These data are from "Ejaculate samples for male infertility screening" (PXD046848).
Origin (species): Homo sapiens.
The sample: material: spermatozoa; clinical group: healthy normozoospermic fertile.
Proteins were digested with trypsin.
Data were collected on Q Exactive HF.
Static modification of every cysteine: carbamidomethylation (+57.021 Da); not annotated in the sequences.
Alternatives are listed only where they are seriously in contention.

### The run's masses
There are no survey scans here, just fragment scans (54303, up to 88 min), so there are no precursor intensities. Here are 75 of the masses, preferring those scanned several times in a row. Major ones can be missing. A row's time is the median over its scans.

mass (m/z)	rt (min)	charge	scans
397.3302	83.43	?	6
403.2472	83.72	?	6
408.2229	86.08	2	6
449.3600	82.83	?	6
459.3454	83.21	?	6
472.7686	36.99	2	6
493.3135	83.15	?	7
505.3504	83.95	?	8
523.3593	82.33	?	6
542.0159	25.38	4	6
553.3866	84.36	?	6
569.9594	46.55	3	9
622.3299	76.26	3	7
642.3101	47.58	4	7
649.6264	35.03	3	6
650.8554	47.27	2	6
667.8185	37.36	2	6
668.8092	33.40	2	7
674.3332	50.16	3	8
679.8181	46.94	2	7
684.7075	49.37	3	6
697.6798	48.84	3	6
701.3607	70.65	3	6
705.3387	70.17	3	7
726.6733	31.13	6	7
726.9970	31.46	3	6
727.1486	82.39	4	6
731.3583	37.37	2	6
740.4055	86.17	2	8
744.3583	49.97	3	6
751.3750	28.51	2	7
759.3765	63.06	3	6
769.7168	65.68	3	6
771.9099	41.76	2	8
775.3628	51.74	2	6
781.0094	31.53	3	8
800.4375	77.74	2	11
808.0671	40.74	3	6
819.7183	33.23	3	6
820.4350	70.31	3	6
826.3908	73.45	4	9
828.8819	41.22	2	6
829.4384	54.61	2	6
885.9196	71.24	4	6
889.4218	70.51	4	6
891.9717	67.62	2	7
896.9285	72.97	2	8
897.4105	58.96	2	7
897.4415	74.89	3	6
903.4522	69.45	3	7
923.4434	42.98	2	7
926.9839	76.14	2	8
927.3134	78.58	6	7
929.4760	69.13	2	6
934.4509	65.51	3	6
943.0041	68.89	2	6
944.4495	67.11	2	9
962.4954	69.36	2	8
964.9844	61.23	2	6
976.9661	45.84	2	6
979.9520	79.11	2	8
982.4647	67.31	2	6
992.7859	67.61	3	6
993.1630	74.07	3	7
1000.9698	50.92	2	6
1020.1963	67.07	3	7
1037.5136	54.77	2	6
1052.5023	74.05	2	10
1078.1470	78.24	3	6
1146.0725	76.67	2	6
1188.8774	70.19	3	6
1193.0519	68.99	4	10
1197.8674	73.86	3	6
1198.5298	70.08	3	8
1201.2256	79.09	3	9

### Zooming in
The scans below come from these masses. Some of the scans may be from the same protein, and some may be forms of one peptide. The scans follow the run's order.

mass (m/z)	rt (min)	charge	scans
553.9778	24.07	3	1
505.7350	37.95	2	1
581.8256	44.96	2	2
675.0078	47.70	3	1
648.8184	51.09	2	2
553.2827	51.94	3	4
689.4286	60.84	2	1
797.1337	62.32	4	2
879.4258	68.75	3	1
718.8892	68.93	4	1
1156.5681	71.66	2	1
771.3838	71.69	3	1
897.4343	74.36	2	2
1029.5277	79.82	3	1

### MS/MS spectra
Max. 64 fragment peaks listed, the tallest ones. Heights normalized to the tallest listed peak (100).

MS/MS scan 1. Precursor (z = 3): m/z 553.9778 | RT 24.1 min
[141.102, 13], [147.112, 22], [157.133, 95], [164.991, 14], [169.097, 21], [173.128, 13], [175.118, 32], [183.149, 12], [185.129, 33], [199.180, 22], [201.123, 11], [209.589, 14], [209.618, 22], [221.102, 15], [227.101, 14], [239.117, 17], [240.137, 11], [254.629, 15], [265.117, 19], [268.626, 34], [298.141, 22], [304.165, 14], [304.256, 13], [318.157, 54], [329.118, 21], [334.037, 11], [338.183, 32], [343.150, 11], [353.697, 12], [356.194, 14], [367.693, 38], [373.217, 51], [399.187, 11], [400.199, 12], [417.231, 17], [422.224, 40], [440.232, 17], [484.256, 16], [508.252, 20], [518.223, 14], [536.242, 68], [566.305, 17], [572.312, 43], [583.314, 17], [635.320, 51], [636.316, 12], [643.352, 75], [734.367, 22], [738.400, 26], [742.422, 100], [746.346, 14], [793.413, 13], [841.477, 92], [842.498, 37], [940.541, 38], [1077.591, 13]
Marked peaks: 175.118 y1 +R | 373.217 y3 +PT | 572.312 y5 +AQ | 643.352 y6 +A | 742.422 y7 +V | 841.477 y8 +V | 940.541 y9 +V | 738.400 y14^2 | 185.129 b2 +AL | 583.314 b6 | 356.194 y3-NH3 | 484.256 y4-NH3 | 157.133 a2 | 141.102 internal PA-CO | 169.097 internal PA | 298.141 internal PAE | 338.183 internal THV | 399.187 internal PAET | 536.242 internal PAETH
Proposed sequence: ALPAETHVVVAAQPTR (confidence 99%)

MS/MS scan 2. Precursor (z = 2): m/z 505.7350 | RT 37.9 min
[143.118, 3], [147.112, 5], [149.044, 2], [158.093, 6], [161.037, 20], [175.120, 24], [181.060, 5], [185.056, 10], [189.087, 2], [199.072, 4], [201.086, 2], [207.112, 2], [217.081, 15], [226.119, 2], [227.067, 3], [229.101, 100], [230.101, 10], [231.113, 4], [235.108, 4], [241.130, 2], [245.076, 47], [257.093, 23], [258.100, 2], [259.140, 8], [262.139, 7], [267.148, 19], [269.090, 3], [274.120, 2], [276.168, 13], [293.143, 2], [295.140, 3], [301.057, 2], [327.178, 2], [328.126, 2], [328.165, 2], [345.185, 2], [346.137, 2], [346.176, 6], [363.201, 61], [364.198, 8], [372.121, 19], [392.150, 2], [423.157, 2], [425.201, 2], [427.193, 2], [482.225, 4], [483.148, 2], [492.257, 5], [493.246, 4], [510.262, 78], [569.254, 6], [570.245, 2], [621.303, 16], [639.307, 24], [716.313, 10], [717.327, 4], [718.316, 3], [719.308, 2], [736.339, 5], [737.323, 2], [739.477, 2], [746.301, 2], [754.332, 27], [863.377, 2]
Marked peaks: 147.112 y1 +K | 262.139 y2 +D | 425.201 y3 +Y | 482.225 y4 +G | 569.254 y5 +S | 716.313 y6 +F | 863.377 y7 +F | 295.140 b2 +FF | 267.148 a2
Proposed sequence: FFFSGYDK (confidence 90%)

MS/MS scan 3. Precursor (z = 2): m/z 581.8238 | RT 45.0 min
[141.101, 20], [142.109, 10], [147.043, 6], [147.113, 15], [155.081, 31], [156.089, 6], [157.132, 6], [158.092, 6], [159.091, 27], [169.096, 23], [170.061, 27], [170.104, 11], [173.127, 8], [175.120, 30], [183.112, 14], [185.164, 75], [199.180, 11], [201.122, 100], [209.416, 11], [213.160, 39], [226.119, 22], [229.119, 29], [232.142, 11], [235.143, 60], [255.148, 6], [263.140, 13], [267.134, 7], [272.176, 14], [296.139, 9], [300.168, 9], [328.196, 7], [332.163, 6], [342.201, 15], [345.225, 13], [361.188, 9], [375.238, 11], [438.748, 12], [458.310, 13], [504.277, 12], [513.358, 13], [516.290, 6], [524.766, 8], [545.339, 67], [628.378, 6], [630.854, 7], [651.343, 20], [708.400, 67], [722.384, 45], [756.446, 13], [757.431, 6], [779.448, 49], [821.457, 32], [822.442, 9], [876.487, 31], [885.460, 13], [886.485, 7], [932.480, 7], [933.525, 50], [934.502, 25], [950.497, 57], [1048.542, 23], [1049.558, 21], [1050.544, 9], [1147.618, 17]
Marked peaks: 175.120 y1 +R | 375.238 y3 +SL | 504.277 y4 +E | 651.343 y5 +F | 722.384 y6 +A | 821.457 y7 +V | 950.497 y8 +E | 1049.558 y9 +V | 213.160 b2 +LV | 342.201 b3 +E | 158.092 y1-NH3 | 932.480 y8-H2O | 516.290 y9-H2O^2 | 185.164 a2
Proposed sequence: LVEVAFESLR (confidence 90%)

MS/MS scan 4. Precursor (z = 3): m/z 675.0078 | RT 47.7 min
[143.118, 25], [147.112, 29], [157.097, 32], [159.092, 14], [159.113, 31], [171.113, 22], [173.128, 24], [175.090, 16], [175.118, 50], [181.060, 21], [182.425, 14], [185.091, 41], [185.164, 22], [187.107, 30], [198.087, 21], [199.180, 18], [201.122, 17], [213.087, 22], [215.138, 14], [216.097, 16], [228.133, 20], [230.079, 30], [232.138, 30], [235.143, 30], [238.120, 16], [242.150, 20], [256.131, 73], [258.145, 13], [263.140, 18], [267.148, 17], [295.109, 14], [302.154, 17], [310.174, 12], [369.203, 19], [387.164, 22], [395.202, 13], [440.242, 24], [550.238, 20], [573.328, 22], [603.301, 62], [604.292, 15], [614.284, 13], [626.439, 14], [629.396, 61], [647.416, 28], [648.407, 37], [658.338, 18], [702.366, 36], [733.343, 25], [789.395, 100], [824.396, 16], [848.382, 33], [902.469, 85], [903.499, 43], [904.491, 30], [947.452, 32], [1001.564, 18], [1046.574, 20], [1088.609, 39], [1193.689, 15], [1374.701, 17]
Marked peaks: 175.118 y1 +R | 232.138 y2 +G | 369.203 y3 +H | 440.242 y4 +A | 603.301 y5 +Y | 302.154 y5^2 | 702.366 y6 +V | 789.395 y7 +S | 395.202 y7^2 | 902.469 y8 +L | 1001.564 y9 +V | 1374.701 y13 | 185.091 b2 +SP | 256.131 b3 +A | 387.164 b4 +M | 550.238 b5 +Y | 238.120 b3-H2O | 157.097 a2 | 228.133 a3 | 143.118 internal VA-CO | 159.113 internal SV-CO | 171.113 internal VA | 173.128 internal LS-CO | 187.107 internal SV | 198.087 internal SQ-H2O | 201.122 internal LS | 216.097 internal SQ | 235.143 internal YV-CO | 258.145 internal VAS | 263.140 internal YV | 295.109 internal MY
Proposed sequence: SPAMYVASQSVLSVYAHGR (confidence 99%)

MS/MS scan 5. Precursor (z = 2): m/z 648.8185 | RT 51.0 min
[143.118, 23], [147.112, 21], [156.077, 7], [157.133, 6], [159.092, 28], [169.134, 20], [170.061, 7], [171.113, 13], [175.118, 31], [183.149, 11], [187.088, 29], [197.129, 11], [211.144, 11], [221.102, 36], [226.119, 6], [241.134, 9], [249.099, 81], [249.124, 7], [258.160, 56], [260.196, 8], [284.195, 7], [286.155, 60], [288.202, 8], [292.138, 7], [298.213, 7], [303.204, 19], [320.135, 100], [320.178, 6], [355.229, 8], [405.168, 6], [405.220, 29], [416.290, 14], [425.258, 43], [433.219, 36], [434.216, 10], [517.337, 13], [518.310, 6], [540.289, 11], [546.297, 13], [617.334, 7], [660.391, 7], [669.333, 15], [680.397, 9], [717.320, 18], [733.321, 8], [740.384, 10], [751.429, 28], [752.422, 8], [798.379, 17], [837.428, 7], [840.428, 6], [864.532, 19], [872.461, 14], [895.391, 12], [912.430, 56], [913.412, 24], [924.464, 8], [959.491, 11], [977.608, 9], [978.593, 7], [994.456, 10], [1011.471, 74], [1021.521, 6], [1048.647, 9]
Marked peaks: 175.118 y1 +R | 288.202 y2 +L | 425.258 y3 +H | 540.289 y4 +D | 669.333 y5 +E | 798.379 y6 +E | 912.430 y7 +N | 1011.471 y8 +V | 286.155 b2 +VW | 895.391 y7-NH3 | 994.456 y8-NH3 | 258.160 a2 | 159.092 immonium W
Proposed sequence: VWVNEEDHLR (confidence 99%)

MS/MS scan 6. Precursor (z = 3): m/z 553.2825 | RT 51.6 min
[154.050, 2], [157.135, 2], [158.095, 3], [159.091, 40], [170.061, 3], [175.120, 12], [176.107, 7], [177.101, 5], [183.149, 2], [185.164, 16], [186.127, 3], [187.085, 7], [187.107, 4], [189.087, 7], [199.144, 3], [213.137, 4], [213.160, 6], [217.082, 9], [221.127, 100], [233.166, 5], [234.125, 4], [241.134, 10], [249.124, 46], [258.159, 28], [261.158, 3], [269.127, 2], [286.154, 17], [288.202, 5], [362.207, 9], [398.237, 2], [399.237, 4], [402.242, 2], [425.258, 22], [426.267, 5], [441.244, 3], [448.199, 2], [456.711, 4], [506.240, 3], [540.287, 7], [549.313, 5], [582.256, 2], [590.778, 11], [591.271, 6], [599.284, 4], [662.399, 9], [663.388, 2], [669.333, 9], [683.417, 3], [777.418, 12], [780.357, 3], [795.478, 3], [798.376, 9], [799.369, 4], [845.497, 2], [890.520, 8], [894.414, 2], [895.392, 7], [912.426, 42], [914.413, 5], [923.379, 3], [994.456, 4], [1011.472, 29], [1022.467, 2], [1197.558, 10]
Compared with scan 5, the neutral mass is about 361.20 Da heavier. The peaks in common include that scan's y1, y2, y3, y4, y5, y6, y7 and y8.
Marked peaks: 175.120 y1 +R | 288.202 y2 +L | 425.258 y3 +H | 213.137 y3^2 | 540.287 y4 +D | 669.333 y5 +E | 798.376 y6 +E | 912.426 y7 +N | 456.711 y7^2 | 1011.472 y8 +V | 506.240 y8^2 | 1197.558 y9 +W | 599.284 y9^2 | 249.124 b2 +TF | 362.207 b3 +L | 158.095 y1-NH3 | 780.357 y6-H2O | 894.414 y7-H2O | 895.392 y7-NH3 | 448.199 y7-NH3^2 | 994.456 y8-NH3 | 590.778 y9-NH3^2 | 221.127 a2 | 185.164 internal LV-CO | 213.160 internal LV | 233.166 internal FL-CO | 258.159 internal VW-CO | 261.158 internal FL | 286.154 internal VW | 399.237 internal LVW | 159.091 immonium W
Proposed sequence: TFLVWVNEEDHLR (confidence 99%)

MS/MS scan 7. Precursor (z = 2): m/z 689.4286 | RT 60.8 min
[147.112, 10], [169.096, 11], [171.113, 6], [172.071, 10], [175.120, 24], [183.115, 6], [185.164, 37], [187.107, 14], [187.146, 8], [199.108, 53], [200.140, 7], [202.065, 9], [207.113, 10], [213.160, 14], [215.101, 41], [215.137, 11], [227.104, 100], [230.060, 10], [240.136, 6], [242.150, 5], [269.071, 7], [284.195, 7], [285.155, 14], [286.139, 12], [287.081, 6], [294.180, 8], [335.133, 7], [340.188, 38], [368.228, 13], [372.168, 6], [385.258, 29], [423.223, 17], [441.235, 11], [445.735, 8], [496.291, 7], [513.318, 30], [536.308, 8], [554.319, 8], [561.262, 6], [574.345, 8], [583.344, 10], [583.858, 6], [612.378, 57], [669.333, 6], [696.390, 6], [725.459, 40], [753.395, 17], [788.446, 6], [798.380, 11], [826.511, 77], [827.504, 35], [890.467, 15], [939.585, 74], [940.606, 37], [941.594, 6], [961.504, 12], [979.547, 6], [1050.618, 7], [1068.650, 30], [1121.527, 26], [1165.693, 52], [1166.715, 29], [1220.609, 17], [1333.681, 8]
Marked peaks: 175.120 y1 +R | 385.258 y3 +PL | 513.318 y4 +Q | 612.378 y5 +V | 725.459 y6 +L | 826.511 y7 +T | 939.585 y8 +L | 1068.650 y9 +E | 1165.693 y10 +P | 583.344 y10^2 | 213.160 b2 +VL | 368.228 y3-NH3 | 496.291 y4-NH3 | 1050.618 y9-H2O | 574.345 y10-H2O^2 | 185.164 a2 | 187.146 internal LT-CO | 199.108 internal PE-CO | 215.137 internal LT | 227.104 internal PE | 340.188 internal LPE | 441.235 internal PELT | 554.319 internal PELTL
Proposed sequence: VLPELTLVQPLR (confidence 99%)

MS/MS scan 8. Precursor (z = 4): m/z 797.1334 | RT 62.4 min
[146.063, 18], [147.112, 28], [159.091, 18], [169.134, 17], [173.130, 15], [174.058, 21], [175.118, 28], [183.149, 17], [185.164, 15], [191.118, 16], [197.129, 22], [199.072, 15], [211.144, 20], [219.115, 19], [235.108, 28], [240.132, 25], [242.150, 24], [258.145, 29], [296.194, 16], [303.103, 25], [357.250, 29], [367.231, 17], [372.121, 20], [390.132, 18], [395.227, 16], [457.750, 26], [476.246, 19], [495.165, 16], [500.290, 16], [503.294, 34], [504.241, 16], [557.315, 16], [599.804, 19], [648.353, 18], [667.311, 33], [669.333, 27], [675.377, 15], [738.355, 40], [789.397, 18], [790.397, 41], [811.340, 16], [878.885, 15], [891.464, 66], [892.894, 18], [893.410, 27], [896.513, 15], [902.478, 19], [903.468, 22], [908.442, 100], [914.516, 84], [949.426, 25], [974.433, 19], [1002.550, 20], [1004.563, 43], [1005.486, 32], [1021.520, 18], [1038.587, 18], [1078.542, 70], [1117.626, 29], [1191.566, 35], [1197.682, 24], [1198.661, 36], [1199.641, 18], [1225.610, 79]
Marked peaks: none
Proposed sequence: unassigned

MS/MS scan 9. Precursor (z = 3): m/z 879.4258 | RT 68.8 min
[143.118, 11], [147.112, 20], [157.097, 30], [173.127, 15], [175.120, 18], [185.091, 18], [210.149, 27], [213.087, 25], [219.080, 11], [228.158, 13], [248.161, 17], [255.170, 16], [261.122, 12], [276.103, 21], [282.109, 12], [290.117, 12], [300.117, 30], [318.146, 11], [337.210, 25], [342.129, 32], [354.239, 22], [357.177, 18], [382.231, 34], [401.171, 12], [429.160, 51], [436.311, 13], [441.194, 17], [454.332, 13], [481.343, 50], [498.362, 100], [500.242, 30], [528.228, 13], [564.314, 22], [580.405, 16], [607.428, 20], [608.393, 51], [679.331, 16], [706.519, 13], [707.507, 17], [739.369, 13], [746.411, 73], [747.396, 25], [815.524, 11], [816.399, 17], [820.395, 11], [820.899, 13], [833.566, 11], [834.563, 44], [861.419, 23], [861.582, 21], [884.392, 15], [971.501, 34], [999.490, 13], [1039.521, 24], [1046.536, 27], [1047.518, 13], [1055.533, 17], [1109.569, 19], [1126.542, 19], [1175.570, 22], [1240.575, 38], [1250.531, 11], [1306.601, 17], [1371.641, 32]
Marked peaks: 147.112 y1 +K | 248.161 y2 +T | 746.411 y8 | 861.419 y9 +D | 1046.536 y11 +GK | 1175.570 y12 +E | 1306.601 y13 +M | 820.395 y16^2 +YGL | 185.091 b2 +SP | 300.117 b3 +D | 429.160 b4 +E | 528.228 b5 +V | 884.392 b8 +LEN | 971.501 y10-H2O | 282.109 b3-H2O | 157.097 a2 | 342.129 internal PDE | 357.177 internal LEN | 441.194 internal PDEV | 820.899 y16^2 13C
Proposed sequence: SPDEVLENIYGLMEGKDPATTGATK (confidence 90%)

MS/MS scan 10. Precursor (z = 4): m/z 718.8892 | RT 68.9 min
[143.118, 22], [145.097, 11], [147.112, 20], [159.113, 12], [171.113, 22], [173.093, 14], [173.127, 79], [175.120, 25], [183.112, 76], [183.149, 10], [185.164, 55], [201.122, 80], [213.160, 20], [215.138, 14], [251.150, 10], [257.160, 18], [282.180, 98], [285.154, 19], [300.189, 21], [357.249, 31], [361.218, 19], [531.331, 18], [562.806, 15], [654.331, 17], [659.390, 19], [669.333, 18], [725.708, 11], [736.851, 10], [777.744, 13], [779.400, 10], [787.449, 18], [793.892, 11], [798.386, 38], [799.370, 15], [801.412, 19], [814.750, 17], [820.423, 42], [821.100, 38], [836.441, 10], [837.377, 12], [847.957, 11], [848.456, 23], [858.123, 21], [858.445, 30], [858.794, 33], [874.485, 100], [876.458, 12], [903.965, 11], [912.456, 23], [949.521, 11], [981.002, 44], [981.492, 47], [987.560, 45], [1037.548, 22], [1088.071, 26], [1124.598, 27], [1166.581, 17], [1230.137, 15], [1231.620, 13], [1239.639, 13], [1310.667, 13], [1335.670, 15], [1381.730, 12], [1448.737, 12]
Marked peaks: 175.120 y1 +R | 361.218 y3 +SV | 531.331 y5 +GI | 659.390 y6 +Q | 787.449 y7 +Q | 874.485 y8 +S | 987.560 y9 +L | 1124.598 y10 +H | 562.806 y10^2 | 1239.639 y11 +D | 1310.667 y12 +A | 1381.730 y13 +A | 847.957 y16^2 +ALE | 912.456 y17^2 +E | 981.002 y18^2 +H | 654.331 y18^3 | 1037.548 y19^2 +L | 1088.071 y20^2 +T | 725.708 y20^3 | 777.744 y22^3 +GV | 801.412 y23^3 +A | 1230.137 y24^2 +G | 820.423 y24^3 | 858.123 y25^3 +I | 201.122 b2 +VT | 300.189 b3 +V | 257.160 y2-NH3 | 903.965 y17-NH3^2 | 183.112 b2-H2O | 282.180 b3-H2O | 173.127 a2 | 143.118 internal IG-CO | 171.113 internal IG | 185.164 internal VI-CO | 213.160 internal VI | 215.138 internal TL | 251.150 internal LH | 285.154 internal GAGV | 848.456 y16^2 13C
Proposed sequence: VTVIGAGVTLHEALEAADHLSQQGISVR picked at isotope +1 (confidence 99%)

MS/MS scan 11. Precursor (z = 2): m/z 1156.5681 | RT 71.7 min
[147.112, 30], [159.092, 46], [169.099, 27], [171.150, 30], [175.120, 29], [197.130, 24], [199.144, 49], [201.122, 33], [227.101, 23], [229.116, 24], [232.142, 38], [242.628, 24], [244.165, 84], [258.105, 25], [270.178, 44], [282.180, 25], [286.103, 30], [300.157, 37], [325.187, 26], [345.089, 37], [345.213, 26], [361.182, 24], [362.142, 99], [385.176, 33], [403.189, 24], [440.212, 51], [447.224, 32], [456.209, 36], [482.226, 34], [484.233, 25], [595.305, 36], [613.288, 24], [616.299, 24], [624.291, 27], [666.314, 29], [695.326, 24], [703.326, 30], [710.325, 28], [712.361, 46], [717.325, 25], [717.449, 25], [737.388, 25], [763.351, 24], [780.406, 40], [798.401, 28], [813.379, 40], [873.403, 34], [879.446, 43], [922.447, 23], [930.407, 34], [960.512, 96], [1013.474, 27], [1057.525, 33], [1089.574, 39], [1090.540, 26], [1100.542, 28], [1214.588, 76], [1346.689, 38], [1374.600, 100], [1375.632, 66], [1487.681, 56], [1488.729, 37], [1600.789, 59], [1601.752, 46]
Marked peaks: 175.120 y1 +R | 232.142 y2 +G | 361.182 y3 +E | 666.314 y6 +TGF | 813.379 y7 +F | 1100.542 y10 +SSL | 1214.588 y12 +GG | 1374.600 y13 +C | 1487.681 y14 +L | 1600.789 y15 +L | 300.157 b3 +ADL | 613.288 b6 +AQN | 712.361 b7 +V | 482.226 b5-NH3 | 695.326 b7-NH3
Proposed sequence: ADLAQNVLLCGGSSLFTGFEGR (confidence 99%)

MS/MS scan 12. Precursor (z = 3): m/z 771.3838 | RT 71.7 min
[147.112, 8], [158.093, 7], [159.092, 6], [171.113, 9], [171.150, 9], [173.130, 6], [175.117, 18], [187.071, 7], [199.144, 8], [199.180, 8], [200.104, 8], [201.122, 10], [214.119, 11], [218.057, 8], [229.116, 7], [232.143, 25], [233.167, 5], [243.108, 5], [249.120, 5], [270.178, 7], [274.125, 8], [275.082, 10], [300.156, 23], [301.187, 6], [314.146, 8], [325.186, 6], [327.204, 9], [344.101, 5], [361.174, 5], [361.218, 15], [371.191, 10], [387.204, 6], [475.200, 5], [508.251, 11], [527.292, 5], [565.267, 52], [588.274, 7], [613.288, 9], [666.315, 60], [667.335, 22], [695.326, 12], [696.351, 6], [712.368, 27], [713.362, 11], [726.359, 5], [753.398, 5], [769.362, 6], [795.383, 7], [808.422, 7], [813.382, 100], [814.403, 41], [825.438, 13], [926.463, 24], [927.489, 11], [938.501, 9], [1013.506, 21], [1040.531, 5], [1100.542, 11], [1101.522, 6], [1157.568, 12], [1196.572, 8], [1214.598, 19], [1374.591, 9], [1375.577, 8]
Same neutral mass as scan 11, at another charge and at about the same time. Recurring here: scan 11's b7, y1, y2, y6, y7, y10, y12 and y13.
Marked peaks: 175.117 y1 +R | 232.143 y2 +G | 508.251 y4 +FE | 565.267 y5 +G | 666.315 y6 +T | 813.382 y7 +F | 926.463 y8 +L | 1013.506 y9 +S | 1100.542 y10 +S | 1157.568 y11 +G | 1214.598 y12 +G | 1374.591 y13 +C | 187.071 b2 +AD | 300.156 b3 +L | 371.191 b4 +A | 613.288 b6 +QN | 712.368 b7 +V | 825.438 b8 +L | 158.093 y1-NH3 | 795.383 y7-H2O | 1196.572 y12-H2O | 695.326 b7-NH3 | 808.422 b8-NH3 | 173.130 internal SL-CO | 200.104 internal AQ | 201.122 internal SL | 214.119 internal NV | 218.057 internal CG | 229.116 internal DL | 243.108 internal QN | 275.082 internal CGG | 314.146 internal AQN | 327.204 internal NVL | 387.204 internal LLC
Proposed sequence: ADLAQNVLLCGGSSLFTGFEGR (confidence 99%)

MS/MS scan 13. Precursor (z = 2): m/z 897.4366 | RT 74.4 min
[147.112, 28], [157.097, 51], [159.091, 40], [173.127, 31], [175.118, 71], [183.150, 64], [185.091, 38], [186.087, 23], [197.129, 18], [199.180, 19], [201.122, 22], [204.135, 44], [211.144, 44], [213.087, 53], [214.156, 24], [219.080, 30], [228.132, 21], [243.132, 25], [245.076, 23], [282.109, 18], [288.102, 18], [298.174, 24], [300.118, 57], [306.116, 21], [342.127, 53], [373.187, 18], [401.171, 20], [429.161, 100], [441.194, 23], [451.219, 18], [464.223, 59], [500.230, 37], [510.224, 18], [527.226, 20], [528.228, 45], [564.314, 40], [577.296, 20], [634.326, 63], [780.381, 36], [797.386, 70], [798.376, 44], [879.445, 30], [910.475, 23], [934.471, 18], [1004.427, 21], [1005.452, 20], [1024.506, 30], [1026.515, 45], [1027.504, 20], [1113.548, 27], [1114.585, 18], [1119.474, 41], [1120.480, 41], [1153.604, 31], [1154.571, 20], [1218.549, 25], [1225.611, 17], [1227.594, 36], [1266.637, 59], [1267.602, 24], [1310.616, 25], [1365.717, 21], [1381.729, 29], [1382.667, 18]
Compared with scan 9, this peptide measures about 842.40 Da lighter. The peaks in common include that scan's b2, b3, b4, b5 and y1. Shifted by that mass: scan 9's y11 to 204.135 (y2 here).
Marked peaks: 147.112 y1 +K | 204.135 y2 +G | 464.223 y4 +ME | 577.296 y5 +L | 634.326 y6 +G | 797.386 y7 +Y | 910.475 y8 +I | 1024.506 y9 +N | 1266.637 y11 +LE | 1365.717 y12 +V | 185.091 b2 +SP | 300.118 b3 +D | 429.161 b4 +E | 528.228 b5 +V | 282.109 b3-H2O | 510.224 b5-H2O | 157.097 a2 | 342.127 internal PDE | 441.194 internal PDEV
Proposed sequence: SPDEVLENIYGLMEGK (confidence 99%)

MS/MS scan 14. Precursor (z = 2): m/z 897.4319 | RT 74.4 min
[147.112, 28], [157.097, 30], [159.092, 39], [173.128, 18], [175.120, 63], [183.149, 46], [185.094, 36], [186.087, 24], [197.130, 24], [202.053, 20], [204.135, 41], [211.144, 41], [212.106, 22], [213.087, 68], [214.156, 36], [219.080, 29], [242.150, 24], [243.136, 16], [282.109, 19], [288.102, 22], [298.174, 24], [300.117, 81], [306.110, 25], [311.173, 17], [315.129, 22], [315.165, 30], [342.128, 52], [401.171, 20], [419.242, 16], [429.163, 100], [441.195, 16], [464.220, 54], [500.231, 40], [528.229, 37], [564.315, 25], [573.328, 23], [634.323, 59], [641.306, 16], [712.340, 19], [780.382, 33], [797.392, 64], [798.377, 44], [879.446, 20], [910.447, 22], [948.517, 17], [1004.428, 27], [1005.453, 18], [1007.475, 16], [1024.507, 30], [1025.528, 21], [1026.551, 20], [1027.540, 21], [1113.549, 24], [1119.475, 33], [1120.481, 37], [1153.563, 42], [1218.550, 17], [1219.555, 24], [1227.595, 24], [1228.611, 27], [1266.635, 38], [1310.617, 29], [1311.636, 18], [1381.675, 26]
Same precursor as scan 13 and at about the same time. Recurring here: scan 13's b5, y1, y2, y4, y6, y7, y9 and y11.
Marked peaks: 147.112 y1 +K | 204.135 y2 +G | 464.220 y4 +ME | 634.323 y6 +GL | 797.392 y7 +Y | 1024.507 y9 +NI | 1153.563 y10 +E | 1266.635 y11 +L | 185.094 b2 +SP | 300.117 b3 +D | 429.163 b4 +E | 528.229 b5 +V | 641.306 b6 +L | 315.165 y3-H2O | 1007.475 y9-NH3 | 282.109 b3-H2O | 157.097 a2 | 342.128 internal PDE | 441.195 internal PDEV
Proposed sequence: SPDEVLENIYGLMEGK (confidence 99%)

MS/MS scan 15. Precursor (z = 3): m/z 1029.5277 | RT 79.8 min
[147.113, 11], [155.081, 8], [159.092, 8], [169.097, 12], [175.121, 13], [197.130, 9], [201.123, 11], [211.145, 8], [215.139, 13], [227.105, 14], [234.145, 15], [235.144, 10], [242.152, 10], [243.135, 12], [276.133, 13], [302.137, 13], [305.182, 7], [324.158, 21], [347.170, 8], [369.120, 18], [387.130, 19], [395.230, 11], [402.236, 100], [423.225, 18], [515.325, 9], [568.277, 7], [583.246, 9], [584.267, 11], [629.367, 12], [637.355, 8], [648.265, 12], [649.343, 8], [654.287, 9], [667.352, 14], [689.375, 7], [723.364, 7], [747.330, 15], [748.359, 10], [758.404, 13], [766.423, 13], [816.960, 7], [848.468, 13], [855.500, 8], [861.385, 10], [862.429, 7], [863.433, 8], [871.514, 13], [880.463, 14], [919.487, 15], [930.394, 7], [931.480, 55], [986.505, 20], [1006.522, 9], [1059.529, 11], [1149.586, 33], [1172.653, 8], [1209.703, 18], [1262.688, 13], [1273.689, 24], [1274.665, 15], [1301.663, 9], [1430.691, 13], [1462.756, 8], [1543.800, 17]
Marked peaks: 147.113 y1 +K | 723.364 y7 | 919.487 y9 +PV | 1006.522 y10 +S | 1273.689 y13 +PGL | 637.355 y13^2 | 848.468 y17^2 | 986.505 y27^3 | 243.135 b2 +EL | 201.123 y2-NH3 | 402.236 y4-CH4SO | 855.500 y9-CH4SO | 215.139 a2
Proposed sequence: ELFQCPELLFNPPEVPGLSPVGLSTM(ox)AK (confidence 90%)

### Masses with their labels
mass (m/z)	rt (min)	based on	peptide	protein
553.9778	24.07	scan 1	ALPAETHVVVAAQPTR	ACTL9
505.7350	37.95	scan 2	FFFSGYDK	CA4
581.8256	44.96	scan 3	LVEVAFESLR	ACTL9
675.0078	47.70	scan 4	SPAMYVASQSVLSVYAHGR	ACTL9
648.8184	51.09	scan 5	VWVNEEDHLR	CKB (or a close relative)
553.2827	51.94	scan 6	TFLVWVNEEDHLR	CKB
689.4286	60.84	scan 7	VLPELTLVQPLR	ACTL9
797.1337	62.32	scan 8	not assigned	-
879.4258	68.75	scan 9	SPDEVLENIYGLMEGKDPATTGATK	TPPP2
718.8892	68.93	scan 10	VTVIGAGVTLHEALEAADHLSQQGISVR picked at isotope +1	TKTL2
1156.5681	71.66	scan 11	ADLAQNVLLCGGSSLFTGFEGR	ACTL9
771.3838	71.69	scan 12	ADLAQNVLLCGGSSLFTGFEGR	ACTL9
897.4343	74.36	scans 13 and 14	SPDEVLENIYGLMEGK	TPPP2
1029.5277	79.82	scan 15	ELFQCPELLFNPPEVPGLSPVGLSTM(ox)AK	ACTL9

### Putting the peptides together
- Scans 1, 3, 4, 7, 11, 12 and 15: 6 peptides of Actin-like protein 9 (ACTL9, Q8TC94). These scans cover residues 104-115, 162-190, 293-320, 332-353 and 361-376 of its 416 residues.
- Scans 5 and 6: 2 peptides of Creatine kinase B-type (CKB, P12277). These scans cover residues 224-236 of its 381 residues. 1 of the peptides could also come from a close relative.
- Scans 9, 13 and 14: 2 peptides of Tubulin polymerization-promoting protein family member 2 (TPPP2, P59282). These scans cover residues 86-110 of its 170 residues.